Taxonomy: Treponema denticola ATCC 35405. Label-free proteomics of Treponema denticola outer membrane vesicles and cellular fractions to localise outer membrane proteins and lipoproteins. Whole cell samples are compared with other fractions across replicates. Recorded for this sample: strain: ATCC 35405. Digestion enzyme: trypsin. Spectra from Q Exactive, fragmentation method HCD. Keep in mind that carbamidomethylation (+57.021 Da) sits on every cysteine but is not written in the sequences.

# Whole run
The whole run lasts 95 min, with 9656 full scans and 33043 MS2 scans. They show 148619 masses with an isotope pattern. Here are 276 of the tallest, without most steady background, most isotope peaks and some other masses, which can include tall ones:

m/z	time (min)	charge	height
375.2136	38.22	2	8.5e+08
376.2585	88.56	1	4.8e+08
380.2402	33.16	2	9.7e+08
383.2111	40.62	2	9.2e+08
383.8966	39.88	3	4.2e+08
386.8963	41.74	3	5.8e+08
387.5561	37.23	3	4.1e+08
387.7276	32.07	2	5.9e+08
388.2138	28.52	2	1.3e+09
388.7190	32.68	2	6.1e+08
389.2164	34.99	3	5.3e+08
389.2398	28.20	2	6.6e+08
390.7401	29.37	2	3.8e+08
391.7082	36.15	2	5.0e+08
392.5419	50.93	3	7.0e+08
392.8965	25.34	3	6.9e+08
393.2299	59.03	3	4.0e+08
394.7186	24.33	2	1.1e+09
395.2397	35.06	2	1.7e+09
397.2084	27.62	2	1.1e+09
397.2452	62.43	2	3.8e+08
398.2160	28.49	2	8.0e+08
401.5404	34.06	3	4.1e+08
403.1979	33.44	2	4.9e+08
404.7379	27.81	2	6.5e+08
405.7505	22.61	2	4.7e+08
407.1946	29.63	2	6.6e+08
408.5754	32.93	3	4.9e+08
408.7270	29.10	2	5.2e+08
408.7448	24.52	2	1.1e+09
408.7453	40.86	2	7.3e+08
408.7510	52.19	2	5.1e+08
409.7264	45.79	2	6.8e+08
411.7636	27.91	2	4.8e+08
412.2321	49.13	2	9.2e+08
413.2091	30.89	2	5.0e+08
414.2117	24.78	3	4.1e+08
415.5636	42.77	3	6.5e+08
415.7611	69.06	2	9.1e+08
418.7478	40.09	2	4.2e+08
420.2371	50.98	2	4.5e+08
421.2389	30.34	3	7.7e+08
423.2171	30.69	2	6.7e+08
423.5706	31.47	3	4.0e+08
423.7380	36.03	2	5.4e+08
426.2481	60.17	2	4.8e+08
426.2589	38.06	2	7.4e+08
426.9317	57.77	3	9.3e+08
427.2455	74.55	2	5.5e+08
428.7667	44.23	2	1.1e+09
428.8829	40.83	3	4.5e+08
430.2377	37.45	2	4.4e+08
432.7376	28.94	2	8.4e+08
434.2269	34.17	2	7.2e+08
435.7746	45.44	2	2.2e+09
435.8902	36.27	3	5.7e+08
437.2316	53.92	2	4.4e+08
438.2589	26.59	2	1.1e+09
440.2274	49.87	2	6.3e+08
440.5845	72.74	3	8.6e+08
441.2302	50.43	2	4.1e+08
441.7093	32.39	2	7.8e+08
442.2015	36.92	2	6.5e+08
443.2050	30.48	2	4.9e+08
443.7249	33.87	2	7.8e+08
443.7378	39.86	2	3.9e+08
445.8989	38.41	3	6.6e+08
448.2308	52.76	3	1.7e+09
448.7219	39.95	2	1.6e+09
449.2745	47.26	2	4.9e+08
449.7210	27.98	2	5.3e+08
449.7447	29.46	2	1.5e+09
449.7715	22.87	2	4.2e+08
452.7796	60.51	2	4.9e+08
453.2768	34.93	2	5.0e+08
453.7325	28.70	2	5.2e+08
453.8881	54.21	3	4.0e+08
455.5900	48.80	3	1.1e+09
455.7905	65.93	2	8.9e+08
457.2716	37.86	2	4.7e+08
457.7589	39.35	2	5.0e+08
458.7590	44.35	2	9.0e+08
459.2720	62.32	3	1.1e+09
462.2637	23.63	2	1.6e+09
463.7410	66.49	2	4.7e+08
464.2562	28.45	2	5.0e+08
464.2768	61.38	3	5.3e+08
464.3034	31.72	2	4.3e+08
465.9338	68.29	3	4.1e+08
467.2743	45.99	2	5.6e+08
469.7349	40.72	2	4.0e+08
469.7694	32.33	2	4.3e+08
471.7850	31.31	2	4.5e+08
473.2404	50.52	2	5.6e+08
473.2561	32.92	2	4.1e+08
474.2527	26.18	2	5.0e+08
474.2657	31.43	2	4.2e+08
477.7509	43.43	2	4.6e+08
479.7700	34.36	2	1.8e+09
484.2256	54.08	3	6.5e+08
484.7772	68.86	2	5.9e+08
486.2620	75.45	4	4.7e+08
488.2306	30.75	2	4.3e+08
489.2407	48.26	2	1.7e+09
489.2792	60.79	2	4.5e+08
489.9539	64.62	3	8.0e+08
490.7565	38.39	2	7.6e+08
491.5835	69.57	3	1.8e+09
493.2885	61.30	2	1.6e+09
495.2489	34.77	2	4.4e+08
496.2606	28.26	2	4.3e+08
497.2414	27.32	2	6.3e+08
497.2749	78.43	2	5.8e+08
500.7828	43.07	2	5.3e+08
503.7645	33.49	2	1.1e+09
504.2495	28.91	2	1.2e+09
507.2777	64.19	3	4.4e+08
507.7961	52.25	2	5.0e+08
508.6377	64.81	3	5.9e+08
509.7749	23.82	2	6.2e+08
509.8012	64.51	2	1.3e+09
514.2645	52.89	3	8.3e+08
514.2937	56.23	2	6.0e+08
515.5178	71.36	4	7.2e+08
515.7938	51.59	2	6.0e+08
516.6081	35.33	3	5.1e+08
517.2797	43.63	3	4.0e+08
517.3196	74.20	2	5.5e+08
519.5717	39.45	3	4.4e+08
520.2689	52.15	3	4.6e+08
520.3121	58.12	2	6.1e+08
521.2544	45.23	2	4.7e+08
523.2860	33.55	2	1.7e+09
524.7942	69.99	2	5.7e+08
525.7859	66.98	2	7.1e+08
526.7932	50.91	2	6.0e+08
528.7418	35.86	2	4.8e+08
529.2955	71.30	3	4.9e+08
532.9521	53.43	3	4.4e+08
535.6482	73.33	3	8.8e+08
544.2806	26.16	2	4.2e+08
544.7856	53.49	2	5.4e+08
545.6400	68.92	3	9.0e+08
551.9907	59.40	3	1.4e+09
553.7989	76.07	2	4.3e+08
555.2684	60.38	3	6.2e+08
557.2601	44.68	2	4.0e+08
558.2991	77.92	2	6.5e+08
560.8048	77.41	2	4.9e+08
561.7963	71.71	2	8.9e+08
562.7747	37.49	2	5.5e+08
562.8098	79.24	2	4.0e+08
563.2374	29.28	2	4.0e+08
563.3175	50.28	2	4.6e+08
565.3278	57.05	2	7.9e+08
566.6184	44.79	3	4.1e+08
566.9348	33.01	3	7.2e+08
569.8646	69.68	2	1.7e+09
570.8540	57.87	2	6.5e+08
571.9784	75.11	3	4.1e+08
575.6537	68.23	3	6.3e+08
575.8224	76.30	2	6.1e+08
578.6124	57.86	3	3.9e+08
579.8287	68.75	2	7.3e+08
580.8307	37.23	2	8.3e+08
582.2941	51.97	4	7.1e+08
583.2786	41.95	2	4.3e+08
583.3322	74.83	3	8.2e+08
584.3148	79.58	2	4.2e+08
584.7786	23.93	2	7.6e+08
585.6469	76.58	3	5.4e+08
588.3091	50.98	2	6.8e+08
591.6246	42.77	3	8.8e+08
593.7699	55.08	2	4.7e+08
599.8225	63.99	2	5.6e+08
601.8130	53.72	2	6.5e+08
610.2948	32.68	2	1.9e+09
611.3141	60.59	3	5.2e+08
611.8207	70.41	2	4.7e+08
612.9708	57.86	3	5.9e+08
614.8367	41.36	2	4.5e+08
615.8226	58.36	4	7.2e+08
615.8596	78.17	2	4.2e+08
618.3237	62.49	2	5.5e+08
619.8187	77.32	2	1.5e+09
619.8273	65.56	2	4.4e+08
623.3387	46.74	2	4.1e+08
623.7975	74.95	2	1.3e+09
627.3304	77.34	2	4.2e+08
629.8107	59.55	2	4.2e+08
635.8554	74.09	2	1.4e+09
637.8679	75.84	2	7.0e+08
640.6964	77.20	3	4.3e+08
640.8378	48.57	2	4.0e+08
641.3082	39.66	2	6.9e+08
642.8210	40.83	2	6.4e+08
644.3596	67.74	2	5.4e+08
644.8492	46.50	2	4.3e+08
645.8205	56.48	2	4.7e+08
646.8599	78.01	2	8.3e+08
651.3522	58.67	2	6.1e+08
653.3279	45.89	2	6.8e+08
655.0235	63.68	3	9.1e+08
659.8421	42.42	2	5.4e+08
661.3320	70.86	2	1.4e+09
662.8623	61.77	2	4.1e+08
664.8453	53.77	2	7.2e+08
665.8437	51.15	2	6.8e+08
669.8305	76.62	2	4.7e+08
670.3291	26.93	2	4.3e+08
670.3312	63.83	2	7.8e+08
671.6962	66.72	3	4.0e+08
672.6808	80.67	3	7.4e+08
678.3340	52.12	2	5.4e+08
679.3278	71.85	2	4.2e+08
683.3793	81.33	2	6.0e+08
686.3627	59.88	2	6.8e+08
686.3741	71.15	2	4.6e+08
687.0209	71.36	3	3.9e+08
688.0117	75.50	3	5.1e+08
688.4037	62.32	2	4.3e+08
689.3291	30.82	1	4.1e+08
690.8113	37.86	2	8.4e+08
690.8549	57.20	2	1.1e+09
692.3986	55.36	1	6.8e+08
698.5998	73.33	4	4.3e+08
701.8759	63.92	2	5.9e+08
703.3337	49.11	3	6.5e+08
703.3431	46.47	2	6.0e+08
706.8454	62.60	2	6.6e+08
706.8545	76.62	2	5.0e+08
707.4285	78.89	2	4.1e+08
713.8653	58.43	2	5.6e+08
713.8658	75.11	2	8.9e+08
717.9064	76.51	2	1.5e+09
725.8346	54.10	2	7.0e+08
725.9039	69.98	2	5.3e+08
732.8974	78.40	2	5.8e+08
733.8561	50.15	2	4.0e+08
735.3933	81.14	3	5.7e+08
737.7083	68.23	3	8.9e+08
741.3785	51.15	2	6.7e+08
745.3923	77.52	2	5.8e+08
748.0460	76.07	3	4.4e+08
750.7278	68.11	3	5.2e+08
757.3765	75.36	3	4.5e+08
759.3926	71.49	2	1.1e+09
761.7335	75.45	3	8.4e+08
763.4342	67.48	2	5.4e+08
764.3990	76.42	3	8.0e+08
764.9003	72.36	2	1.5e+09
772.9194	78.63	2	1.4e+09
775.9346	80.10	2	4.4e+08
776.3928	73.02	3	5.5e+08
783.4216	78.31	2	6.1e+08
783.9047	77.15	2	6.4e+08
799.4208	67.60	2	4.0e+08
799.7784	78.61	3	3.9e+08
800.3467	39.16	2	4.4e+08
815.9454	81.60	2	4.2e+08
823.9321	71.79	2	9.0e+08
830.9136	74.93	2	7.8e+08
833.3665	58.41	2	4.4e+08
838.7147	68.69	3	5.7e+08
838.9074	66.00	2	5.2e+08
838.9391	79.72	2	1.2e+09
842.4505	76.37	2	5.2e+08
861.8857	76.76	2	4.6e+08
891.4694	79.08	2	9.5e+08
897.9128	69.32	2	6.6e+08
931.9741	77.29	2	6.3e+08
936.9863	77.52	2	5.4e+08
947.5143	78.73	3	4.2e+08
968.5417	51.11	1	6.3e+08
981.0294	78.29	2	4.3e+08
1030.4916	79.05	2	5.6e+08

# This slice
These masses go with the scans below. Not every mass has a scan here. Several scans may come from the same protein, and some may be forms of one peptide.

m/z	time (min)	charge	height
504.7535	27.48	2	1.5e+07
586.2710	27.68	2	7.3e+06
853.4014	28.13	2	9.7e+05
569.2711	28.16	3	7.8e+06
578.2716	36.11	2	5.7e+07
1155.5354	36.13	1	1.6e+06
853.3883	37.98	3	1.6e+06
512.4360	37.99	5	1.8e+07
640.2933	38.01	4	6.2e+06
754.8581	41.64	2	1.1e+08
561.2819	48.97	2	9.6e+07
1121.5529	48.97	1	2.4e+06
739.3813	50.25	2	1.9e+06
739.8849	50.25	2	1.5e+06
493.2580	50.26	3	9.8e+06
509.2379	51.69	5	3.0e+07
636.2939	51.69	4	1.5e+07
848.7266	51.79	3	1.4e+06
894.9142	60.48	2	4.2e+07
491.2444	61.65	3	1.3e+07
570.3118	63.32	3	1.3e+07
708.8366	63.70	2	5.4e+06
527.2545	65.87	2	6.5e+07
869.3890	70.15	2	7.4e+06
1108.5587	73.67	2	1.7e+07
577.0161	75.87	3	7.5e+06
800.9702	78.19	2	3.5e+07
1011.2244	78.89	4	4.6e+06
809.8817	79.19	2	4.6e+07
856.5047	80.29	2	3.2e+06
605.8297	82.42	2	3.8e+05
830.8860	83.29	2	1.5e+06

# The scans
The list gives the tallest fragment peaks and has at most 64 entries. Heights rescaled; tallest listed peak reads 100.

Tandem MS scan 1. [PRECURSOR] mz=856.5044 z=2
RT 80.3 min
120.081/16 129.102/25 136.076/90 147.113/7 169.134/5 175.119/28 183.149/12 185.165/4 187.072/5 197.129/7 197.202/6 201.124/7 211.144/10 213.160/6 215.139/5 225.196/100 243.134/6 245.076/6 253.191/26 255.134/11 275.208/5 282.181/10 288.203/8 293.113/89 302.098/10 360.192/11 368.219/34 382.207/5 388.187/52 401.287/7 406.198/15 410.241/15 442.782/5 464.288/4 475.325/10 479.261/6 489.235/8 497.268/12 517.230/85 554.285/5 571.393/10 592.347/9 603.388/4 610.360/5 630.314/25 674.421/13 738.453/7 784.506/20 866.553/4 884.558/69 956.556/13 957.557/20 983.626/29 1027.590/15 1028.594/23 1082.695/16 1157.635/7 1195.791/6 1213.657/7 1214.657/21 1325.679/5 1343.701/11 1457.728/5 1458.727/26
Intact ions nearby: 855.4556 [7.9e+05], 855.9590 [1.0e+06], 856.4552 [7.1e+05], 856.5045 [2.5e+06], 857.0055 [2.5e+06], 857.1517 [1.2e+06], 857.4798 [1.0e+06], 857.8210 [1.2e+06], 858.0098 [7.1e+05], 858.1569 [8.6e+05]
Assigned peaks: 147.113 y1 +K, 275.208 y2 +K, 475.325 y4 +SL, 603.388 y5 +Q, 674.421 y6 +A, 884.558 y8 +PI, 442.782 y8++, 983.626 y9 +V, 1082.695 y10 +V, 388.187 b3 +(pyro)-QIY, 517.230 b4 +E, 630.314 b5 +L, 129.102 y1-H2O, 866.553 y8-H2O, 197.129 a2, 360.192 a3, 489.235 a4, 282.181 PIA internal, 406.198 IYE internal, 410.241 PIAQ internal, 610.360 PIAQSL internal, 136.076 Y immonium
Hits:
* (pyro)-QIYELVVPIAQSLKK: 0.99

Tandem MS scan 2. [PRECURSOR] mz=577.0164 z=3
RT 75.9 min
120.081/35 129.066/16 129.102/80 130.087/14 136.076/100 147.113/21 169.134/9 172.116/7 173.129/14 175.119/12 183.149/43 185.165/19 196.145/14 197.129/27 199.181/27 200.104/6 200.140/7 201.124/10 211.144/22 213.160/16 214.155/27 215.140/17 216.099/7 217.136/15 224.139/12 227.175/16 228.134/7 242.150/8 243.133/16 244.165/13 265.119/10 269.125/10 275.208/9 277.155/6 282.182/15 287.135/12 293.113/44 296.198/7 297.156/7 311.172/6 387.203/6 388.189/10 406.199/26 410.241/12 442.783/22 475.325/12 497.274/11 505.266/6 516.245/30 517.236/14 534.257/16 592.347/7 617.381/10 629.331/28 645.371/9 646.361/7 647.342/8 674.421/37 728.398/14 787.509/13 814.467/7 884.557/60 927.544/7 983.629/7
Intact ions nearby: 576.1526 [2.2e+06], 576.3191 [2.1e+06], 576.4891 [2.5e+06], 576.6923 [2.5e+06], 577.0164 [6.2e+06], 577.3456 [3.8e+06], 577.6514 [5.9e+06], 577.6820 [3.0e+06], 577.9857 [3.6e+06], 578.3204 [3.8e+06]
Relative to scan 1, this peptide measures about 17.03 Da heavier. Recurring here: that scan's y1, y2, y4, y6, y8, y8++ and y9. Moved by the same mass: scan 1's b4 to 534.257, b5 to 647.342.
Assigned peaks: 147.113 y1 +K, 275.208 y2 +K, 475.325 y4 +SL, 674.421 y6 +AQ, 787.509 y7 +I, 884.557 y8 +P, 442.783 y8++, 983.629 y9 +V, 242.150 b2 +QI, 534.257 b4 +YE, 647.342 b5 +L, 129.102 y1-H2O, 130.087 y1-NH3, 224.139 b2-H2O, 387.203 b3-H2O, 388.189 b3-NH3, 516.245 b4-H2O, 517.236 b4-NH3, 629.331 b5-H2O, 728.398 b6-H2O, 214.155 a2, 169.134 VP-CO internal, 173.129 SL-CO internal, 183.149 PI-CO internal, 185.165 LV-CO internal, 197.129 VP internal, 200.104 AQ internal, 201.124 SL internal, 211.144 PI internal, 213.160 LV internal, 215.140 EL-CO internal, 216.099 QS internal, 243.133 EL internal, 265.119 YE-CO internal, 269.125 AQS-H2O internal, 277.155 IY internal, 282.182 PIA internal, 287.135 AQS internal, 293.113 YE internal, 296.198 VVP internal, 406.199 IYE internal, 410.241 PIAQ internal, 497.274 PIAQS internal, 505.266 YELV internal, 136.076 Y immonium
Hits:
* QIYELVVPIAQSLKK: 0.99

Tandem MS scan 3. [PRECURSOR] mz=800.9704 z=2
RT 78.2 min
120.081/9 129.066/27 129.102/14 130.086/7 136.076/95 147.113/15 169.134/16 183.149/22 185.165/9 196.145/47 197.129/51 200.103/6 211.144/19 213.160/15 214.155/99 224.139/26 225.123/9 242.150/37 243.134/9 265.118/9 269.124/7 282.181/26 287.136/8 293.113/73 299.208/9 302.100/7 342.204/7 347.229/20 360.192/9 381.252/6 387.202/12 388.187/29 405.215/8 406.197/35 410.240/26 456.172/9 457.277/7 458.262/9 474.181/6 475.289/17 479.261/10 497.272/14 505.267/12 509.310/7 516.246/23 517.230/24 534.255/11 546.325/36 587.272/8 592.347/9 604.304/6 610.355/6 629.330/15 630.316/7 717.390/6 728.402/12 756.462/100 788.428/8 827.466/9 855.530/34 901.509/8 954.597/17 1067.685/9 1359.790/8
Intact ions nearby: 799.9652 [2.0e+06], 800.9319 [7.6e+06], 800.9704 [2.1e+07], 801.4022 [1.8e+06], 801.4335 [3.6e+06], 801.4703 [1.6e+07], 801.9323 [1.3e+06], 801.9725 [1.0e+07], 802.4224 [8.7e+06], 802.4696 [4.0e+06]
Compared with scan 2, this peptide measures about 128.10 Da lighter. The peaks in common include that scan's b2, b4 and y1. Shifted by that mass: scan 2's y4 to 347.229 (y3 here), y6 to 546.325 (y5 here), y8 to 756.462 (y7 here), y9 to 855.530 (y8 here).
Assigned peaks: 147.113 y1 +K, 347.229 y3 +SL, 475.289 y4 +Q, 546.325 y5 +A, 756.462 y7 +PI, 855.530 y8 +V, 954.597 y9 +V, 1067.685 y10 +L, 1359.790 y12 +YE, 242.150 b2 +QI, 405.215 b3 +Y, 534.255 b4 +E, 129.102 y1-H2O, 130.086 y1-NH3, 457.277 y4-H2O, 458.262 y4-NH3, 224.139 b2-H2O, 225.123 b2-NH3, 387.202 b3-H2O, 388.187 b3-NH3, 516.246 b4-H2O, 517.230 b4-NH3, 629.330 b5-H2O, 630.316 b5-NH3, 728.402 b6-H2O, 827.466 b7-H2O, 214.155 a2, 169.134 VP-CO internal, 183.149 PI-CO internal, 185.165 LV-CO internal, 197.129 VP internal, 200.103 AQ internal, 211.144 PI internal, 213.160 LV internal, 243.134 EL internal, 265.118 YE-CO internal, 269.124 AQS-H2O internal, 282.181 PIA internal, 287.136 AQS internal, 293.113 YE internal, 342.204 ELV internal, 381.252 VPIA internal, 406.197 IYE internal, 410.240 PIAQ internal, 497.272 PIAQS internal, 505.267 YELV internal, 610.355 PIAQSL internal, 136.076 Y immonium
Hits:
* QIYELVVPIAQSLK: 0.99

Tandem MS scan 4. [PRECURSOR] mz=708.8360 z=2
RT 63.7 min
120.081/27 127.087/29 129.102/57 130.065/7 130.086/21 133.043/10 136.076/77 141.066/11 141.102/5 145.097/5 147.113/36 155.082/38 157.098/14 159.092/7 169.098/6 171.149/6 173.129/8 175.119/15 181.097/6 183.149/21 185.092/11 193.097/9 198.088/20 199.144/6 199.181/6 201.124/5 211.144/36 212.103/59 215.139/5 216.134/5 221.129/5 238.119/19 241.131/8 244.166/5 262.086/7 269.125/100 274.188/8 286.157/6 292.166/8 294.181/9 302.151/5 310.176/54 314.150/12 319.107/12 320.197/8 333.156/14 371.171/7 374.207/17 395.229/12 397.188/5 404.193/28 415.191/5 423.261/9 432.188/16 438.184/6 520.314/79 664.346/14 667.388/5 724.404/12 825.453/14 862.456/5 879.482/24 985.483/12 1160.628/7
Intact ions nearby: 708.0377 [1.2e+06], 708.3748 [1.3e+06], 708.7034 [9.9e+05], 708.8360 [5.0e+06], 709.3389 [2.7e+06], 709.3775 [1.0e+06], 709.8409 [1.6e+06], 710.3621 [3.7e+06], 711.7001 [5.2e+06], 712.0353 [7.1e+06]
Assigned peaks: 147.113 y1 +K, 310.176 y2 +Y, 423.261 y3 +L, 520.314 y4 +P, 667.388 y5 +F, 724.404 y6 +G, 825.453 y7 +T, 985.483 y8 +C, 155.082 b2 +(+26)-AG, 212.103 b3 +G, 269.125 b4 +G, 432.188 b5 +Y, 129.102 y1-H2O, 130.086 y1-NH3, 292.166 y2-H2O, 127.087 a2, 241.131 a4, 404.193 a5, 183.149 PL-CO internal, 211.144 PL internal, 262.086 CT internal, 302.151 GFP internal, 319.107 CTG internal, 374.207 PLY internal, 120.081 F immonium, 133.043 C(cam) immonium, 136.076 Y immonium
Hits:
* (+26)-AGGGYCTGFPLYK: 0.90

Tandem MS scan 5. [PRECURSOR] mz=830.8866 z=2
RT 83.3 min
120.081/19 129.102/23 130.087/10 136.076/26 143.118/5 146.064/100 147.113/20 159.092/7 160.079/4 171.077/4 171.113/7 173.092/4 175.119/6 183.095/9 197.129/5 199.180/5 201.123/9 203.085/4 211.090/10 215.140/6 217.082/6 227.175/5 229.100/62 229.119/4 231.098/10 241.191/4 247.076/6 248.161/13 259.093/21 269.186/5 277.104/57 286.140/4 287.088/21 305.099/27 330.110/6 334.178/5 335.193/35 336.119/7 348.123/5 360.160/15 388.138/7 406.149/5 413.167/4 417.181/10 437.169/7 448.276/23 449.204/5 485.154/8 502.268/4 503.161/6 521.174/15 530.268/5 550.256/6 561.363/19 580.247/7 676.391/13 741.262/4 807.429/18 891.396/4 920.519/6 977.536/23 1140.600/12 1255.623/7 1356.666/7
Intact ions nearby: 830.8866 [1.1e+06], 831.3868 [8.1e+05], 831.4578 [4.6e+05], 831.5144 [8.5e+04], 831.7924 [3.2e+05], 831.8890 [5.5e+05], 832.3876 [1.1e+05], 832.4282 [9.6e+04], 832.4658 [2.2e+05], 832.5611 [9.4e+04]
Assigned peaks: 147.113 y1 +K, 248.161 y2 +T, 335.193 y3 +S, 448.276 y4 +L, 561.363 y5 +L, 676.391 y6 +D, 807.429 y7 +M, 920.519 y8 +L, 977.536 y9 +G, 1140.600 y10 +Y, 1255.623 y11 +D, 1356.666 y12 +T, 305.099 b2 +(ac)-MM, 406.149 b3 +T, 521.174 b4 +D, 741.262 b6 +YG, 129.102 y1-H2O, 130.087 y1-NH3, 287.088 b2-H2O, 388.138 b3-H2O, 503.161 b4-H2O, 146.064 a1, 277.104 a2, 143.118 GL-CO internal, 171.113 GL internal, 199.180 LL-CO internal, 201.123 LS internal, 217.082 TD internal, 227.175 LL internal, 229.119 DL internal, 247.076 MD internal, 330.110 MTD-H2O internal, 334.178 YGL internal, 336.119 DYG internal, 348.123 MTD internal, 360.160 LMD internal, 417.181 GLMD internal, 437.169 TDYG internal, 449.204 DYGL internal, 136.076 Y immonium
Hits:
* (ac)-MMTDYGLMDLLSTK: 0.85

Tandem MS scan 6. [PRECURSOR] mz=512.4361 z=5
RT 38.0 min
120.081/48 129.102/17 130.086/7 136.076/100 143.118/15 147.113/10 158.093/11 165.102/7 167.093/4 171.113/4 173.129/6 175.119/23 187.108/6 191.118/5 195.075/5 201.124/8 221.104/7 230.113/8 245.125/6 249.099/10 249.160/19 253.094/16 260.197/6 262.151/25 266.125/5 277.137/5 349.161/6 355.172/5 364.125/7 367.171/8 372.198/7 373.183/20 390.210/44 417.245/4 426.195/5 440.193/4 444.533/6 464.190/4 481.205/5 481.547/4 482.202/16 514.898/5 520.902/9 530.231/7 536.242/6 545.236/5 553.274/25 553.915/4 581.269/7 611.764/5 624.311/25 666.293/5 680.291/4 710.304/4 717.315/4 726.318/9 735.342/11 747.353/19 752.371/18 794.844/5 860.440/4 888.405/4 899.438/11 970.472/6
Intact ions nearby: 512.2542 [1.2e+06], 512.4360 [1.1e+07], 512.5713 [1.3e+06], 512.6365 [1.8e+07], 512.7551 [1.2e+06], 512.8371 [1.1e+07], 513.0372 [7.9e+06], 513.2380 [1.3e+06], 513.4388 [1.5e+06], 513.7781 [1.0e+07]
Assigned peaks: 175.119 y1 +R, 262.151 y2 +S, 390.210 y3 +Q, 553.274 y4 +Y, 277.137 y4++, 624.311 y5 +A, 752.371 y6 +Q, 899.438 y7 +F, 970.472 y8 +A, 230.113 b2 +TQ, 367.171 b3 +H, 482.202 b4 +D, 581.269 b5 +V, 710.304 b6 +E, 726.318 b13++, 794.844 b14++ +H, 530.231 b14+++, 553.915 b15+++ +A, 158.093 y1-NH3, 245.125 y2-NH3, 372.198 y3-H2O, 373.183 y3-NH3, 536.242 y4-NH3, 735.342 y6-NH3, 349.161 b3-H2O, 464.190 b4-H2O, 717.315 b13-H2O++, 253.094 HD internal, 266.125 QH internal, 481.205 HDVE internal, 120.081 F immonium, 136.076 Y immonium
Hits:
* TQHDVEVM(ox)THEAGHAFQAYQSR: 0.99

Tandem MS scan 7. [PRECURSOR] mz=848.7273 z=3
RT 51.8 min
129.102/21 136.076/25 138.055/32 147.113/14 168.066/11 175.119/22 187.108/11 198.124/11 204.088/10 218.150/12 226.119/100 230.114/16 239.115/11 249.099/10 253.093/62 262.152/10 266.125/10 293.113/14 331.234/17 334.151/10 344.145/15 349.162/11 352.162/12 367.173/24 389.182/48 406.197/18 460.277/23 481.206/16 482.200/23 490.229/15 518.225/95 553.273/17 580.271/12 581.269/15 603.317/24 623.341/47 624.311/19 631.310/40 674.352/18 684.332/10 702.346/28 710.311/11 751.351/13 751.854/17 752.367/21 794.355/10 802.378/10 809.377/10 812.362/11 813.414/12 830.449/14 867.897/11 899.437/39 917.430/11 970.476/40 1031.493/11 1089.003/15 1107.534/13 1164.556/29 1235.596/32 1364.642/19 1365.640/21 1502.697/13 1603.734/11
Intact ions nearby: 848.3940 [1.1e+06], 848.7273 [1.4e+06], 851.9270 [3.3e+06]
Assigned peaks: 175.119 y1 +R, 262.152 y2 +S, 553.273 y4 +YQ, 624.311 y5 +A, 752.367 y6 +Q, 899.437 y7 +F, 970.476 y8 +A, 1107.534 y9 +H, 1164.556 y10 +G, 1235.596 y11 +A, 1364.642 y12 +E, 751.351 y13++ +H, 230.114 b2 +TQ, 367.173 b3 +H, 482.200 b4 +D, 581.269 b5 +V, 710.311 b6 +E, 809.377 b7 +V, 349.162 b3-H2O, 266.125 AGH internal, 344.145 DVE internal, 352.162 HDV internal, 481.206 HDVE internal, 136.076 Y immonium, 751.854 y13++ 13C, 1365.640 y12 13C
Hits:
* TQHDVEVMTHEAGHAFQAYQSR picked at isotope +2: 0.99

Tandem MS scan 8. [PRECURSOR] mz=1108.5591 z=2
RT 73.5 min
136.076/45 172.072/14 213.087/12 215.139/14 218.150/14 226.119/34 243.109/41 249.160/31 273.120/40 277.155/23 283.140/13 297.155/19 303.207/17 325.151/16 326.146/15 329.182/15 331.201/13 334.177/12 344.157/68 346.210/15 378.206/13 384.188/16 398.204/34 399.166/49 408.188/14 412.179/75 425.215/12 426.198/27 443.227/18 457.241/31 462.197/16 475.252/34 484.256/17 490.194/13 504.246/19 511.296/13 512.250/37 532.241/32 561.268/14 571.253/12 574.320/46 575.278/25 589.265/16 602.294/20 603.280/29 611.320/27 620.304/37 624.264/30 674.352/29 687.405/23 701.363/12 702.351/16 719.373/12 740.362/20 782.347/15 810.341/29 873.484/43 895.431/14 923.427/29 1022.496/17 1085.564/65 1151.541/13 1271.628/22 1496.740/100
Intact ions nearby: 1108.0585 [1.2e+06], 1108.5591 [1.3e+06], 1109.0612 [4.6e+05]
Assigned peaks: 218.150 y2 +AK, 346.210 y3 +Q, 475.252 y4 +E, 574.320 y5 +V, 687.405 y6 +I, 873.484 y7 +W, 1085.564 y9 +PD, 1271.628 y11 +GE, 1496.740 y13 +PQ, 277.155 b2 +YL, 378.206 b3 +T, 620.304 b6 +GNA, 719.373 b7 +V, 329.182 y3-NH3, 457.241 y4-H2O, 740.362 y13-NH3++, 532.241 b5-NH3, 602.294 b6-H2O, 603.280 b6-NH3, 701.363 b7-H2O, 702.351 b7-NH3, 249.160 a2, 172.072 GN internal, 213.087 PD internal, 215.139 LT internal, 226.119 PQ internal, 243.109 GNA internal, 273.120 TGN internal, 283.140 PQG internal, 344.157 TGNA internal, 399.166 PDW internal, 512.250 PDWI internal, 611.320 PDWIV internal, 624.264 PQGEPD internal, 136.076 Y immonium
Hits:
* YLTGNAVPQGEPDWIVEQAK picked at isotope +1: 0.99

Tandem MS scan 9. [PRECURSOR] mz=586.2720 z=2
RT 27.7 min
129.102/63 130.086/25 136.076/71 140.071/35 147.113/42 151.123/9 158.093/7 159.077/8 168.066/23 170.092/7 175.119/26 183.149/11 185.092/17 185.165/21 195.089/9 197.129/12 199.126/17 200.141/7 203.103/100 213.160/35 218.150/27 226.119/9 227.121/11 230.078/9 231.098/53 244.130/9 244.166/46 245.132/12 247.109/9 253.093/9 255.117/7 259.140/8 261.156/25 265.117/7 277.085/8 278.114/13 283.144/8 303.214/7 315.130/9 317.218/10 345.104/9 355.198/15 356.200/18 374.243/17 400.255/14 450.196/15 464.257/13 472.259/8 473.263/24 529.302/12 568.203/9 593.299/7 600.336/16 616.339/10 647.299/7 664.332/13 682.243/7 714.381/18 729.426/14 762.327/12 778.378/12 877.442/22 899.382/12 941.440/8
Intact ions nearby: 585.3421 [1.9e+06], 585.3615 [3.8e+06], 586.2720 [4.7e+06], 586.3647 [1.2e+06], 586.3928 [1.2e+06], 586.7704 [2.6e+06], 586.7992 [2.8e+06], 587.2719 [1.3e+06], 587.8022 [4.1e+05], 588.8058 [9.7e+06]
Assigned peaks: 147.113 y1 +K, 218.150 y2 +A, 317.218 y3 +V, 464.257 y4 +M(ox), 593.299 y5 +E, 664.332 y6 +A, 778.378 y7 +N, 941.440 y8 +Y, 231.098 b2 +TE, 129.102 y1-H2O, 130.086 y1-NH3, 200.141 y2-H2O, 400.255 y4-CH4SO, 529.302 y5-CH4SO, 600.336 y6-CH4SO, 714.381 y7-CH4SO, 877.442 y8-CH4SO, 203.103 a2, 315.130 NAE internal, 136.076 Y immonium
Hits:
* TEYNAEM(ox)VAK: 0.99

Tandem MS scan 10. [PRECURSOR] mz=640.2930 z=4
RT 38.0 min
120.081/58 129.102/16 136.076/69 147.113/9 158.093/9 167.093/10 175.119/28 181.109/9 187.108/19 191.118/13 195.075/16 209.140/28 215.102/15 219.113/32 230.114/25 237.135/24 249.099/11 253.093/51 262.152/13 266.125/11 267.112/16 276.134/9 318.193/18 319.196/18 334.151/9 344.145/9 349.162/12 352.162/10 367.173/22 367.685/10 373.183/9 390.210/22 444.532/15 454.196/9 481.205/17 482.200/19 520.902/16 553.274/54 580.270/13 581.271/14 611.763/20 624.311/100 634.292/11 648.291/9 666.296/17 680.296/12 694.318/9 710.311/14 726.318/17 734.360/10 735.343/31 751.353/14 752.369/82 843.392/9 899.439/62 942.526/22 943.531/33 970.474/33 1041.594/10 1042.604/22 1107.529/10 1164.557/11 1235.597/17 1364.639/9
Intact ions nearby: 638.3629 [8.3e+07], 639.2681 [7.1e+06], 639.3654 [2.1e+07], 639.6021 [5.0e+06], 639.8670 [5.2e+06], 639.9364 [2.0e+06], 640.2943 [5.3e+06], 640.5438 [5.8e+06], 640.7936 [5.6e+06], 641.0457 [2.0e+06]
Same neutral mass as scan 6, in a different charge state and at about the same time. Shared peaks include scan 6's y1, y2, y3, y4, y5, y6, y7 and y8.
Assigned peaks: 175.119 y1 +R, 262.152 y2 +S, 390.210 y3 +Q, 553.274 y4 +Y, 624.311 y5 +A, 752.369 y6 +Q, 899.439 y7 +F, 970.474 y8 +A, 1107.529 y9 +H, 1164.557 y10 +G, 1235.597 y11 +A, 1364.639 y12 +E, 751.353 y13++ +H, 230.114 b2 +TQ, 367.173 b3 +H, 482.200 b4 +D, 581.271 b5 +V, 710.311 b6 +E, 726.318 b13++, 158.093 y1-NH3, 373.183 y3-NH3, 734.360 y6-H2O, 735.343 y6-NH3, 367.685 y6-H2O++, 349.162 b3-H2O, 187.108 DV-CO internal, 191.118 AF-CO internal, 215.102 DV internal, 219.113 AF internal, 253.093 HD internal, 266.125 QH internal, 276.134 FQ internal, 344.145 DVE internal, 352.162 HDV internal, 481.205 HDVE internal, 120.081 F immonium, 136.076 Y immonium
Hits:
* TQHDVEVM(ox)THEAGHAFQAYQSR: 0.99

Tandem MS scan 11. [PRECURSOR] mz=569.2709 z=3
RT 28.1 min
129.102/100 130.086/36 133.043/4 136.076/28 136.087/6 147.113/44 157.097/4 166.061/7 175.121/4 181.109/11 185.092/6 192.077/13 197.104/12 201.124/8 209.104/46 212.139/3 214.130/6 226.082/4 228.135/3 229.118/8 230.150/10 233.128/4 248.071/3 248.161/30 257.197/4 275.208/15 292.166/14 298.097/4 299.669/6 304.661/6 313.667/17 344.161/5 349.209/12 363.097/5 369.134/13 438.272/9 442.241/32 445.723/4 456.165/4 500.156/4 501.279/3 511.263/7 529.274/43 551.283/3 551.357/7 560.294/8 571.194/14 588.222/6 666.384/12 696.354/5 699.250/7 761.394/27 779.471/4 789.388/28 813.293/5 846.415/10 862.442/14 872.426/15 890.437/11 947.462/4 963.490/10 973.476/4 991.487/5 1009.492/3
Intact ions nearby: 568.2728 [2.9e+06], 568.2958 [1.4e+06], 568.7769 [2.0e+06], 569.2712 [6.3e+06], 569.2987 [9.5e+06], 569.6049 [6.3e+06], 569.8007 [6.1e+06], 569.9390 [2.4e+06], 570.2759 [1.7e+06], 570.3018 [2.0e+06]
Assigned peaks: 147.113 y1 +K, 275.208 y2 +K, 438.272 y3 +Y, 551.357 y4 +L, 666.384 y5 +D, 779.471 y6 +L, 209.104 b2 +AH, 369.134 b3 +C, 456.165 b4 +S, 571.194 b5 +D, 699.250 b6 +Q, 813.293 b7 +N, 129.102 y1-H2O, 130.086 y1-NH3, 257.197 y2-H2O, 181.109 a2, 363.097 CSD internal, 500.156 HCSD internal, 133.043 C(cam) immonium, 136.076 Y immonium
Hits:
* AHCSDQNNLDLYKK: 0.99

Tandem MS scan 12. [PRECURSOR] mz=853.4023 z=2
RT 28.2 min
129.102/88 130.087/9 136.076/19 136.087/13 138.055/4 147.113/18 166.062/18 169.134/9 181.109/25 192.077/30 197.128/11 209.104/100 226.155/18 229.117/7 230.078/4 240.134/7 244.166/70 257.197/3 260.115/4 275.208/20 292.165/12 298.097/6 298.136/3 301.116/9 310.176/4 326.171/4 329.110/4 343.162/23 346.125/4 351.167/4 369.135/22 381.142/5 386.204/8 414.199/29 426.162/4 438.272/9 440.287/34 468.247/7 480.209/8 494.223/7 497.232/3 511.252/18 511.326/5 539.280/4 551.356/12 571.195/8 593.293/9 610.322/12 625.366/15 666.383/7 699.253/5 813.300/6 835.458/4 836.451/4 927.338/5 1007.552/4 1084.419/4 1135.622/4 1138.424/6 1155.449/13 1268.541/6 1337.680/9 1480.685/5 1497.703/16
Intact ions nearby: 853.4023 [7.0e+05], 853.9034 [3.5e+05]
Same neutral mass as scan 11, in a different charge state and at about the same time. Shared peaks include scan 11's b5, b6, b7, y1, y2, y3, y4 and y5.
Assigned peaks: 147.113 y1 +K, 275.208 y2 +K, 438.272 y3 +Y, 551.356 y4 +L, 666.383 y5 +D, 1007.552 y8 +NNL, 1135.622 y9 +Q, 1337.680 y11 +SD, 1497.703 y12 +C, 209.104 b2 +AH, 369.135 b3 +C, 571.195 b5 +SD, 699.253 b6 +Q, 813.300 b7 +N, 927.338 b8 +N, 1155.449 b10 +LD, 1268.541 b11 +L, 129.102 y1-H2O, 130.087 y1-NH3, 257.197 y2-H2O, 1480.685 y12-NH3, 1138.424 b10-NH3, 181.109 a2, 343.162 NLD internal, 136.076 Y immonium
Hits:
* AHCSDQNNLDLYKK: 0.99

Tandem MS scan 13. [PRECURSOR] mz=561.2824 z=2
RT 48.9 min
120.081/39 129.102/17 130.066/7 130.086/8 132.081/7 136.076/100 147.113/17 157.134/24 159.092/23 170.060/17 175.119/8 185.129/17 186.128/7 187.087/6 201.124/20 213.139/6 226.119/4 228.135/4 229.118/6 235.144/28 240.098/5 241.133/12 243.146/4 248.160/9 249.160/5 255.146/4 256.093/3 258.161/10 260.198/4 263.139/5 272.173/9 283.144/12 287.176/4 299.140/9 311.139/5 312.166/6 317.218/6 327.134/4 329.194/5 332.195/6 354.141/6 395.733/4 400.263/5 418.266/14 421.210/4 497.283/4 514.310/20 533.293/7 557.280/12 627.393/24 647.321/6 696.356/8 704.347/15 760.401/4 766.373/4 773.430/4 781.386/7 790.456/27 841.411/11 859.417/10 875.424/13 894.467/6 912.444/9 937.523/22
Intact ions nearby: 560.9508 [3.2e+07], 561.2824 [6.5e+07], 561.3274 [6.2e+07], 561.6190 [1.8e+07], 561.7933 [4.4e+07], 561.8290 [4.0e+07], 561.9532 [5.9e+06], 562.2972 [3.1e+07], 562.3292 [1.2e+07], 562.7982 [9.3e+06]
Assigned peaks: 147.113 y1 +K, 260.198 y2 +L, 317.218 y3 +G, 418.266 y4 +T, 533.293 y5 +D, 696.356 y6 +Y, 859.417 y7 +Y, 263.139 b2 +VY, 129.102 y1-H2O, 130.086 y1-NH3, 201.124 y4-NH3++, 841.411 y7-H2O, 421.210 y7-H2O++, 235.144 a2, 136.076 Y immonium
Hits:
* VYYYDTGLK: 0.99
Probable co-eluting peptide: ALFYINKPR/2 at m/z 561.33, with 175.119 y1, 185.129 b2, 272.173 y2, 332.195 b3, 514.310 y4, 627.393 y5, 790.456 y6, 937.523 y7

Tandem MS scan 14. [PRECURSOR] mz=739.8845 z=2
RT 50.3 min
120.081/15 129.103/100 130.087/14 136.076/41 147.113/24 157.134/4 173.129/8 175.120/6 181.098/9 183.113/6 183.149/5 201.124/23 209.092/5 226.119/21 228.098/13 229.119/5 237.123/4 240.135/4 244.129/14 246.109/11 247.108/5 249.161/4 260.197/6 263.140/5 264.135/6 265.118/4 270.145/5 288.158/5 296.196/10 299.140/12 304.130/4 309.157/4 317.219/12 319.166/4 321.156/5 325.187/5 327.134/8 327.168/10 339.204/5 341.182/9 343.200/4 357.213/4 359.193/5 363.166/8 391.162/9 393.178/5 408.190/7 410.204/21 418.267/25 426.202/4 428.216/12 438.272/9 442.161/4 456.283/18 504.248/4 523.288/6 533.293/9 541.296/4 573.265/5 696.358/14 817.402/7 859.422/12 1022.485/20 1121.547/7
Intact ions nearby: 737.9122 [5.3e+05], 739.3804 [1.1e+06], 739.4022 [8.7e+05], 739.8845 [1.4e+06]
Assigned peaks: 147.113 y1 +K, 260.197 y2 +L, 317.219 y3 +G, 418.267 y4 +T, 533.293 y5 +D, 696.358 y6 +Y, 859.422 y7 +Y, 1022.485 y8 +Y, 1121.547 y9 +V, 229.119 b2 +LD, 357.213 b3 +K, 456.283 b4 +V, 129.103 y1-H2O, 130.087 y1-NH3, 339.204 b3-H2O, 438.272 b4-H2O, 201.124 a2, 343.200 DKV internal, 426.202 VYY internal, 442.161 YYD internal, 136.076 Y immonium
Hits:
* LDKVYYYDTGLK picked at isotope +1: 0.99

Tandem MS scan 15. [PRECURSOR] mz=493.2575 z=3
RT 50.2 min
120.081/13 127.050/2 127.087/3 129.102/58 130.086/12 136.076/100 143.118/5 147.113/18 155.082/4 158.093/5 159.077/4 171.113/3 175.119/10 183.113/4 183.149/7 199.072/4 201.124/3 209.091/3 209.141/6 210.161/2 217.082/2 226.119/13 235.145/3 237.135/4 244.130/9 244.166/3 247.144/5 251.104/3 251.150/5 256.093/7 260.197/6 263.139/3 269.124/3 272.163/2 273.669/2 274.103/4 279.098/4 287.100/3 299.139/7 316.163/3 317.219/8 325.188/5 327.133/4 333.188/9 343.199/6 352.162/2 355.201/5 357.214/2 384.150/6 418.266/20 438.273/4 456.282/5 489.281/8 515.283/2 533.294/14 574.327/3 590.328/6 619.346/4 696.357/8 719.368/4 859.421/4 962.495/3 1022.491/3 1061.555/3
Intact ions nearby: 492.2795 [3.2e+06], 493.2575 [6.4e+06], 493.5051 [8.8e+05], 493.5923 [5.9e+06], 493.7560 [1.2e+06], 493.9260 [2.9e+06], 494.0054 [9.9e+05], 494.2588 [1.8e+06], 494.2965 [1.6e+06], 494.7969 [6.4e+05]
Compared with scan 13, the neutral mass is about 356.20 Da heavier. Shared peaks include that scan's y1, y2, y3, y4, y5, y6 and y7. Shifted by that mass: scan 13's b2 to 619.346 (b5 here).
Assigned peaks: 147.113 y1 +K, 260.197 y2 +L, 317.219 y3 +G, 418.266 y4 +T, 533.294 y5 +D, 696.357 y6 +Y, 859.421 y7 +Y, 1022.491 y8 +Y, 357.214 b3 +LDK, 456.282 b4 +V, 619.346 b5 +Y, 129.102 y1-H2O, 130.086 y1-NH3, 515.283 y5-H2O, 438.273 b4-H2O, 201.124 a2, 143.118 GL-CO internal, 159.077 TG internal, 171.113 GL internal, 199.072 DT-H2O internal, 217.082 DT internal, 235.145 VY-CO internal, 244.130 DK internal, 251.104 YD-CO internal, 256.093 DTG-H2O internal, 263.139 VY internal, 272.163 TGL internal, 274.103 DTG internal, 279.098 YD internal, 299.139 YY-CO internal, 327.133 YY internal, 343.199 DKV internal, 136.076 Y immonium
Hits:
* LDKVYYYDTGLK: 0.99

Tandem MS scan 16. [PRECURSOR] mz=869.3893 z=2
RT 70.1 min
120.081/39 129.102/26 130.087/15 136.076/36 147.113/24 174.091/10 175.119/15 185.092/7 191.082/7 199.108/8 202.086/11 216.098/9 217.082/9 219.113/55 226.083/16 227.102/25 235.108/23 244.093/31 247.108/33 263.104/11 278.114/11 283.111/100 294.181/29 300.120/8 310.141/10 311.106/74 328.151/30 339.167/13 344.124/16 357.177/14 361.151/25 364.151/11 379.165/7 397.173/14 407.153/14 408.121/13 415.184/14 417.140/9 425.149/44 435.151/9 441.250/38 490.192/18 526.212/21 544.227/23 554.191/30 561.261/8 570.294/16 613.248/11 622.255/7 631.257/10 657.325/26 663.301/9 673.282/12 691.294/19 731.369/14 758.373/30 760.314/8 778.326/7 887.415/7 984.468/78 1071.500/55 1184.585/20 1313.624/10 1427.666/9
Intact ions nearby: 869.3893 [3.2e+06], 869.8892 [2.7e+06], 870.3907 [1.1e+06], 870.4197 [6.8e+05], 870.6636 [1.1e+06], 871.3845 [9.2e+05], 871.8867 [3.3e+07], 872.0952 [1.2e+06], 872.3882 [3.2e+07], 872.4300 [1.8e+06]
Assigned peaks: 147.113 y1 +K, 294.181 y2 +F, 441.250 y3 +F, 570.294 y4 +E, 657.325 y5 +S, 758.373 y6 +T, 887.415 y7 +E, 984.468 y8 +P, 1071.500 y9 +S, 1184.585 y10 +L, 1313.624 y11 +E, 1427.666 y12 +N, 311.106 b2 +M(ox)Y, 425.149 b3 +N, 554.191 b4 +E, 129.102 y1-H2O, 130.087 y1-NH3, 247.108 b2-CH4SO, 361.151 b3-CH4SO, 408.121 b3-NH3, 490.192 b4-CH4SO, 283.111 a2, 185.092 SP internal, 199.108 PE-CO internal, 216.098 NE-CO internal, 217.082 SE internal, 226.083 NE-H2O internal, 227.102 PE internal, 244.093 NE internal, 278.114 YN internal, 310.141 PET-H2O internal, 328.151 PET internal, 339.167 NEL-H2O internal, 357.177 NEL internal, 364.151 SEF internal, 415.184 SPET internal, 544.227 PETSE internal, 691.294 PETSEF internal, 120.081 F immonium, 136.076 Y immonium
Hits:
* M(ox)YNELSPETSEFFK: 0.99

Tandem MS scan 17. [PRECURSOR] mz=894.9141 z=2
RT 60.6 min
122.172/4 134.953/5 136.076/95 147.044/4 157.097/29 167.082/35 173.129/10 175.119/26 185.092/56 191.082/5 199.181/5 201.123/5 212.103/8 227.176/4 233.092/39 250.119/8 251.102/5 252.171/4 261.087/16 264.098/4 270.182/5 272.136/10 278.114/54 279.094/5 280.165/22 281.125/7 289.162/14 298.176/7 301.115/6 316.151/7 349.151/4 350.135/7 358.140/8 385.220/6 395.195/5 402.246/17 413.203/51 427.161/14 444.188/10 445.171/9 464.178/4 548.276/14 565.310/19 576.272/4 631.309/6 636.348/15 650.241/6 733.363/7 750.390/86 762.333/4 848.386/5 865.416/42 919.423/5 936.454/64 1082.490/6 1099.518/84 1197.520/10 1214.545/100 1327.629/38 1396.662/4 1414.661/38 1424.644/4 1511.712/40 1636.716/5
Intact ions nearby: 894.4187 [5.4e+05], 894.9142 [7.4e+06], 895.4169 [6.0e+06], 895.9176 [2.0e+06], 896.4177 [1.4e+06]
Assigned peaks: 175.119 y1 +R, 289.162 y2 +N, 402.246 y3 +L, 565.310 y4 +Y, 636.348 y5 +A, 750.390 y6 +N, 865.416 y7 +D, 936.454 y8 +A, 1099.518 y9 +Y, 1214.545 y10 +D, 1327.629 y11 +I, 1414.661 y12 +S, 1511.712 y13 +P, 278.114 b2 +YN, 272.136 y2-NH3, 385.220 y3-NH3, 733.363 y6-NH3, 848.386 y7-NH3, 919.423 y8-NH3, 1082.490 y9-NH3, 1197.520 y10-NH3, 1396.662 y12-H2O, 261.087 b2-NH3, 358.140 b3-NH3, 444.188 b4-H2O, 445.171 b4-NH3, 250.119 a2, 157.097 PS-CO internal, 167.082 PS-H2O internal, 173.129 SI-CO internal, 185.092 PS internal, 201.123 SI internal, 212.103 NP internal, 280.165 PSI-H2O internal, 298.176 PSI internal, 301.115 ADN internal, 316.151 SID internal, 349.151 NAY internal, 350.135 DYA internal, 413.203 PSID internal, 464.178 YADN internal, 136.076 Y immonium
Hits:
* YNPSIDYADNAYLNR: 0.99

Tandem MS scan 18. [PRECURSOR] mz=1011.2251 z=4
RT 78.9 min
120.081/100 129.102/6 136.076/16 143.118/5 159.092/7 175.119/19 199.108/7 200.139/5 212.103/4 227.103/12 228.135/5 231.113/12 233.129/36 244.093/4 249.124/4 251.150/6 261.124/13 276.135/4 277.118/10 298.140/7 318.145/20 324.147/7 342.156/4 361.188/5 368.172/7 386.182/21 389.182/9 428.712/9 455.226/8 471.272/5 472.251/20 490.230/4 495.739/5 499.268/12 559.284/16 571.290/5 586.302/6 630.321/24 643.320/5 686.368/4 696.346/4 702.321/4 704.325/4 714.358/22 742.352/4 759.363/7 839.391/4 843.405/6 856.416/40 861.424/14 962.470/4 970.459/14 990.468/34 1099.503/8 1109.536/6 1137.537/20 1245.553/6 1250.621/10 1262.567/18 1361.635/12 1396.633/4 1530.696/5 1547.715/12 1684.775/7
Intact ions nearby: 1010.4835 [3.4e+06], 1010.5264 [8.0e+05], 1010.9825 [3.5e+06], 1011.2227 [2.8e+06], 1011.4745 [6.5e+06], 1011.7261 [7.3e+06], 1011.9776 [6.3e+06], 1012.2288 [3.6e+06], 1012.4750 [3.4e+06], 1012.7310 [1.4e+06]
Assigned peaks: 175.119 y1 +R, 472.251 y4 +PAE, 559.284 y5 +S, 630.321 y6 +A, 759.363 y7 +E, 856.416 y8 +P, 428.712 y8++, 970.459 y9 +N, 1099.503 y10 +E, 1262.567 y11 +Y, 1361.635 y12 +V, 1547.715 y13 +W, 1684.775 y14 +H, 1396.633 y24++, 249.124 b2 +FT, 386.182 b3 +H, 499.268 b4 +L, 586.302 b5 +S, 643.320 b6 +G, 714.358 b7 +A, 861.424 b8 +F, 990.468 b9 +E, 495.739 b9++, 1137.537 b10 +F, 1250.621 b11 +L, 455.226 y4-NH3, 839.391 y8-NH3, 1530.696 y13-NH3, 231.113 b2-H2O, 368.172 b3-H2O, 696.346 b7-H2O, 471.272 a4, 686.368 a7, 962.470 a9, 1109.536 a10, 199.108 PE-CO internal, 212.103 NP internal, 227.103 PE internal, 233.129 PY-CO internal, 244.093 EN internal, 251.150 HL internal, 261.124 PY internal, 276.135 FQ internal, 277.118 FE internal, 298.140 PEA internal, 318.145 PYG internal, 324.147 HW internal, 389.182 PYGA internal, 490.230 PYGAT internal, 120.081 F immonium, 136.076 Y immonium, 159.092 W immonium
Hits:
* FTHLSGAFEFLPYGATVDEFQHWVYENPEASPAER: 0.99

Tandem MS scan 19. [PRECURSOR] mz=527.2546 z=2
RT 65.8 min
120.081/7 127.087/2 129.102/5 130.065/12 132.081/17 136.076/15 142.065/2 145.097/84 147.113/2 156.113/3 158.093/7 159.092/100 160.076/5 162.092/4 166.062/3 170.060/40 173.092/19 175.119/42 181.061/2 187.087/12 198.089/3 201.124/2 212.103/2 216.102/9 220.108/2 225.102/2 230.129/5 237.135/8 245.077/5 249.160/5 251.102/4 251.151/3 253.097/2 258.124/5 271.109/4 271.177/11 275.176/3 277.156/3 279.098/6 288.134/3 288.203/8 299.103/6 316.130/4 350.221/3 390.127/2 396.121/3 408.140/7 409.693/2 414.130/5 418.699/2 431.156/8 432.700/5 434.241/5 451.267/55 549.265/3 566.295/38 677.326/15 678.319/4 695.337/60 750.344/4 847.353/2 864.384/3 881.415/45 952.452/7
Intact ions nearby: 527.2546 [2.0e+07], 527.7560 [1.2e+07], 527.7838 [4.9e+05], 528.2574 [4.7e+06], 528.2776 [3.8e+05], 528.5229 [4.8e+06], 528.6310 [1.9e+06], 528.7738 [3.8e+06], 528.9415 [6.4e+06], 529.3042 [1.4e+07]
Assigned peaks: 175.119 y1 +R, 288.203 y2 +L, 451.267 y3 +Y, 566.295 y4 +D, 695.337 y5 +E, 881.415 y6 +W, 952.452 y7 +A, 173.092 b2 +TA, 158.093 y1-NH3, 271.177 y2-NH3, 434.241 y3-NH3, 549.265 y4-NH3, 677.326 y5-H2O, 864.384 y6-NH3, 432.700 y6-NH3++, 145.097 a2, 230.129 AW-CO internal, 245.077 ED internal, 249.160 YL-CO internal, 251.102 DY-CO internal, 258.124 AW internal, 277.156 YL internal, 279.098 DY internal, 288.134 WE-CO internal, 316.130 WE internal, 390.127 EDY-H2O internal, 408.140 EDY internal, 431.156 WED internal, 136.076 Y immonium, 159.092 W immonium
Hits:
* TAWEDYLR: 0.99

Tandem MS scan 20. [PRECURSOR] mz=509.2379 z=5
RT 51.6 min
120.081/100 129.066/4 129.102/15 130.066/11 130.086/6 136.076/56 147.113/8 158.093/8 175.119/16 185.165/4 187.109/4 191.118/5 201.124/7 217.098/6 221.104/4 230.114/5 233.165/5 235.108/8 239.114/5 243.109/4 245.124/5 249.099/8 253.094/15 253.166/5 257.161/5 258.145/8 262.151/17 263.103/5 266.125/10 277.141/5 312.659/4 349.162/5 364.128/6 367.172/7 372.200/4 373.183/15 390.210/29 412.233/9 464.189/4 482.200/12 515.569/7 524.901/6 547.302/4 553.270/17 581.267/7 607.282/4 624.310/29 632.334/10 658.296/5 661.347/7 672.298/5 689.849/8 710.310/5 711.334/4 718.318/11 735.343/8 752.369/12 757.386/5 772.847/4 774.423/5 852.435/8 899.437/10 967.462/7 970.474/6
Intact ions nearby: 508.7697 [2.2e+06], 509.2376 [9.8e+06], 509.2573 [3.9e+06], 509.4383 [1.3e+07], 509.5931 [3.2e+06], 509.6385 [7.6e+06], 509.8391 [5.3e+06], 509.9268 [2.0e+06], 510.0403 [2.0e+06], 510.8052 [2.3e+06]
Compared with scan 10, this peptide measures about 15.99 Da lighter. Shared peaks include scan 10's y1, y2, y3, y4, y5, y6, y7 and y8. Moved by the same mass, divided by the ion's charge: scan 10's b13++ to 718.318.
Assigned peaks: 175.119 y1 +R, 262.151 y2 +S, 390.210 y3 +Q, 553.270 y4 +Y, 277.141 y4++, 624.310 y5 +A, 312.659 y5++, 752.369 y6 +Q, 899.437 y7 +F, 970.474 y8 +A, 230.114 b2 +TQ, 367.172 b3 +H, 482.200 b4 +D, 581.267 b5 +V, 710.310 b6 +E, 718.318 b13++, 524.901 b14+++ +H, 158.093 y1-NH3, 245.124 y2-NH3, 372.200 y3-H2O, 373.183 y3-NH3, 607.282 y5-NH3, 735.343 y6-NH3, 349.162 b3-H2O, 464.189 b4-H2O, 129.066 AG internal, 221.104 TH-H2O internal, 235.108 AY internal, 239.114 TH internal, 253.094 HD internal, 266.125 QH internal, 120.081 F immonium, 136.076 Y immonium
Hits:
* TQHDVEVMTHEAGHAFQAYQSR: 0.99

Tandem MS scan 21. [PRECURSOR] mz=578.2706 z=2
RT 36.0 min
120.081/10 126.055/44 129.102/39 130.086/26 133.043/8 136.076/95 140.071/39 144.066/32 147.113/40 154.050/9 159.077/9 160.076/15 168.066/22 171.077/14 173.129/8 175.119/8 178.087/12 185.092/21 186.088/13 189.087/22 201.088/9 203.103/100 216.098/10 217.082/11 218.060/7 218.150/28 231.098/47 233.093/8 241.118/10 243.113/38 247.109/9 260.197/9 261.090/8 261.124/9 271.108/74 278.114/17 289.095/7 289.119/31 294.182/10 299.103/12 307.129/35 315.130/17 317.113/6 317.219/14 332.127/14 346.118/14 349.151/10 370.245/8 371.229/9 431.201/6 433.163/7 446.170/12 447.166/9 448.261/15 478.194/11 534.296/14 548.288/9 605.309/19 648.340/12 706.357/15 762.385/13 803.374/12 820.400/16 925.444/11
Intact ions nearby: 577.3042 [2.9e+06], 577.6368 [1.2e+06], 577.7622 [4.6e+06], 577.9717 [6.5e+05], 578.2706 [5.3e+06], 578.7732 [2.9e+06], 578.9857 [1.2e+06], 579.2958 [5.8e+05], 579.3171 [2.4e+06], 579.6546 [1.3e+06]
Against scan 9, the neutral mass is about 16.00 Da lighter. Recurring here: that scan's b2, y1, y2 and y3. Moved by the same mass: scan 9's y4 to 448.261, y6 to 648.340, y7 to 762.385, y8 to 925.444.
Assigned peaks: 147.113 y1 +K, 218.150 y2 +A, 317.219 y3 +V, 448.261 y4 +M, 648.340 y6 +AE, 762.385 y7 +N, 925.444 y8 +Y, 231.098 b2 +TE, 129.102 y1-H2O, 130.086 y1-NH3, 203.103 a2, 315.130 NAE internal, 332.127 AEM internal, 349.151 YNA internal, 446.170 NAEM internal, 478.194 EYNA internal, 136.076 Y immonium
Hits:
* TEYNAEMVAK: 0.99

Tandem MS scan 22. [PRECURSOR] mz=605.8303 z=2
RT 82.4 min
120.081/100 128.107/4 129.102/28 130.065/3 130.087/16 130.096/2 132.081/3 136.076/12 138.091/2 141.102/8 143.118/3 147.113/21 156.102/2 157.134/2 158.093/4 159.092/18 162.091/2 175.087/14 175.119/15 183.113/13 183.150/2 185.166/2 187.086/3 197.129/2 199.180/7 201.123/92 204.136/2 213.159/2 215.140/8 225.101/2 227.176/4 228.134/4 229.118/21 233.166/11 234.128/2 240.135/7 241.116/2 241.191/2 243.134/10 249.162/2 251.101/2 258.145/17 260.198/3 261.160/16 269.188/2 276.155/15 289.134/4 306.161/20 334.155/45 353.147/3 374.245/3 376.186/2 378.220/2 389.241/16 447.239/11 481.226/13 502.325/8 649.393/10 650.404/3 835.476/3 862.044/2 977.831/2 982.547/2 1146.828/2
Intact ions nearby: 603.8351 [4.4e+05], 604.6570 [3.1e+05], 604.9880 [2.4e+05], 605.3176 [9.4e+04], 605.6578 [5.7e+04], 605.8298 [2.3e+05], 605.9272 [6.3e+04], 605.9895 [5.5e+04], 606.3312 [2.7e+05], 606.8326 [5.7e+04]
Assigned peaks: 147.113 y1 +K, 276.155 y2 +E, 389.241 y3 +I, 502.325 y4 +L, 649.393 y5 +F, 835.476 y6 +W, 982.547 y7 +F, 229.118 b2 +DL, 376.186 b3 +F, 129.102 y1-H2O, 130.087 y1-NH3, 258.145 y2-H2O, 201.123 a2, 199.180 LI-CO internal, 215.140 IE-CO internal, 227.176 LI internal, 233.166 LF-CO internal, 243.134 IE internal, 261.160 LF internal, 306.161 FW-CO internal, 334.155 FW internal, 374.245 FLI internal, 447.239 LFW internal, 481.226 FWF internal, 120.081 F immonium, 159.092 W immonium
Hits:
* DLFWFLIEK: 0.99

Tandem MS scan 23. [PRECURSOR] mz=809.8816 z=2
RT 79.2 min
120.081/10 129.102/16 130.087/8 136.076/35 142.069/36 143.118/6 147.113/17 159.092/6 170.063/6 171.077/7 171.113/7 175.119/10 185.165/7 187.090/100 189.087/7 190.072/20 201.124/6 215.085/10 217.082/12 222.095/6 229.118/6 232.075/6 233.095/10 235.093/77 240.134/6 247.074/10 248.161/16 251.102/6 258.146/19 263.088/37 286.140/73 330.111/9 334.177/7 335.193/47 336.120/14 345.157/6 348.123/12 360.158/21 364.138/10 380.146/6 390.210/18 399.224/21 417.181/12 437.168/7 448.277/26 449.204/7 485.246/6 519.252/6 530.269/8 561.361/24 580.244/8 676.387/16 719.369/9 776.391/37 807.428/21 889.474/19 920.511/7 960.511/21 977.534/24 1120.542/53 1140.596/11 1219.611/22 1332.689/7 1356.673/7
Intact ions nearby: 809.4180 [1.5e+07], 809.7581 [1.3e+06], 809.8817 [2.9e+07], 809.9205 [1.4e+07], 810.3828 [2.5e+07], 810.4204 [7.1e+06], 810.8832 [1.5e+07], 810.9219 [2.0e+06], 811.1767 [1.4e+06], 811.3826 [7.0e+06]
Against scan 5, the neutral mass is about 42.01 Da lighter. Recurring here: that scan's y4, y5, y6, y7, y8, y9, y10 and y12. Moved by the same mass: scan 5's b2 to 263.088, b3 to 364.138.
Assigned peaks: 147.113 y1 +K, 248.161 y2 +T, 335.193 y3 +S, 448.277 y4 +L, 561.361 y5 +L, 676.387 y6 +D, 807.428 y7 +M, 920.511 y8 +L, 977.534 y9 +G, 1140.596 y10 +Y, 1356.673 y12 +TD, 263.088 b2 +MM, 364.138 b3 +T, 129.102 y1-H2O, 130.087 y1-NH3, 960.511 y9-NH3, 235.093 a2, 330.111 MTD-H2O internal, 334.177 YGL internal, 336.120 DYG internal, 348.123 MTD internal, 360.158 LMD internal, 380.146 TDY internal, 417.181 GLMD internal, 437.168 TDYG internal, 449.204 DYGL internal, 136.076 Y immonium
Hits:
* MMTDYGLMDLLSTK: 0.99

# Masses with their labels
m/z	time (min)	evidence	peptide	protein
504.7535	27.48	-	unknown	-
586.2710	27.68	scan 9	TEYNAEM(ox)VAK	Oligoendopeptidase F, putative (Q73J38)
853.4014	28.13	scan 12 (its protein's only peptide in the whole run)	AHCSDQNNLDLYKK	Phosphomevalonate dehydratase small subunit-like domain-containing protein (Q73KL2) (rests on one peptide)
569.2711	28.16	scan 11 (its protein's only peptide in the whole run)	AHCSDQNNLDLYKK	Phosphomevalonate dehydratase small subunit-like domain-containing protein (Q73KL2) (rests on one peptide)
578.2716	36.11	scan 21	TEYNAEMVAK	Oligoendopeptidase F, putative (Q73J38)
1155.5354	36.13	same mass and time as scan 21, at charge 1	TEYNAEMVAK	Oligoendopeptidase F, putative (Q73J38)
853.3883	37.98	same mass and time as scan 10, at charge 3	TQHDVEVM(ox)THEAGHAFQAYQSR	Oligoendopeptidase F, putative (Q73J38)
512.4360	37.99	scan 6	TQHDVEVM(ox)THEAGHAFQAYQSR	Oligoendopeptidase F, putative (Q73J38)
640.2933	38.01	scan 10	TQHDVEVM(ox)THEAGHAFQAYQSR	Oligoendopeptidase F, putative (Q73J38)
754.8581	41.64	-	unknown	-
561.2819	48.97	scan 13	VYYYDTGLK	Oligoendopeptidase F, putative (Q73J38)
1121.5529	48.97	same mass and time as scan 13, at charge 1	VYYYDTGLK	Oligoendopeptidase F, putative (Q73J38)
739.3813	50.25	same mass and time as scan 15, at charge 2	LDKVYYYDTGLK	Oligoendopeptidase F, putative (Q73J38)
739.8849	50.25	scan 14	LDKVYYYDTGLK picked at isotope +1	Oligoendopeptidase F, putative (Q73J38)
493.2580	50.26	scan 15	LDKVYYYDTGLK	Oligoendopeptidase F, putative (Q73J38)
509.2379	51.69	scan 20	TQHDVEVMTHEAGHAFQAYQSR	Oligoendopeptidase F, putative (Q73J38)
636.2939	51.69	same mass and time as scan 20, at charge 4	TQHDVEVMTHEAGHAFQAYQSR	Oligoendopeptidase F, putative (Q73J38)
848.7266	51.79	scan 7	TQHDVEVMTHEAGHAFQAYQSR picked at isotope +2	Oligoendopeptidase F, putative (Q73J38)
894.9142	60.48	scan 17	YNPSIDYADNAYLNR	Oligoendopeptidase F, putative (Q73J38)
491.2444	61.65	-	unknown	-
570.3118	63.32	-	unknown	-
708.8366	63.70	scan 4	(+26)-AGGGYCTGFPLYK	Oligoendopeptidase F, putative (Q73J38)
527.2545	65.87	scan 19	TAWEDYLR	Oligoendopeptidase F, putative (Q73J38)
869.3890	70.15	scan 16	M(ox)YNELSPETSEFFK	Oligoendopeptidase F, putative (Q73J38)
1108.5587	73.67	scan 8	YLTGNAVPQGEPDWIVEQAK picked at isotope +1	Oligoendopeptidase F, putative (Q73J38)
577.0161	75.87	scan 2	QIYELVVPIAQSLKK	Oligoendopeptidase F, putative (Q73J38)
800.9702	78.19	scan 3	QIYELVVPIAQSLK	Oligoendopeptidase F, putative (Q73J38)
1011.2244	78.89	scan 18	FTHLSGAFEFLPYGATVDEFQHWVYENPEASPAER	Oligoendopeptidase F, putative (Q73J38)
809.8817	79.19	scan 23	MMTDYGLMDLLSTK	Oligoendopeptidase F, putative (Q73J38)
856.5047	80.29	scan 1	(pyro)-QIYELVVPIAQSLKK	Oligoendopeptidase F, putative (Q73J38)
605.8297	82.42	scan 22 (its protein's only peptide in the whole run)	DLFWFLIEK	Ankyrin repeat protein (Q73KS9) (rests on one peptide)
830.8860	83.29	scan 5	(ac)-MMTDYGLMDLLSTK	Oligoendopeptidase F, putative (Q73J38)

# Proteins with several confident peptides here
- Scans 1, 2, 3, 4, 5, 6, 7, 8, 9, 10, 13, 14, 15, 16, 17, 18, 19, 20, 21 and 23: 13 peptides of Oligoendopeptidase F, putative (TDE_2738, Q73J38). These scans cover residues 238-247, 251-265, 273-304, 306-333, 336-348, 359-380, 423-457, 468-482 and 522-529 of its 576 residues.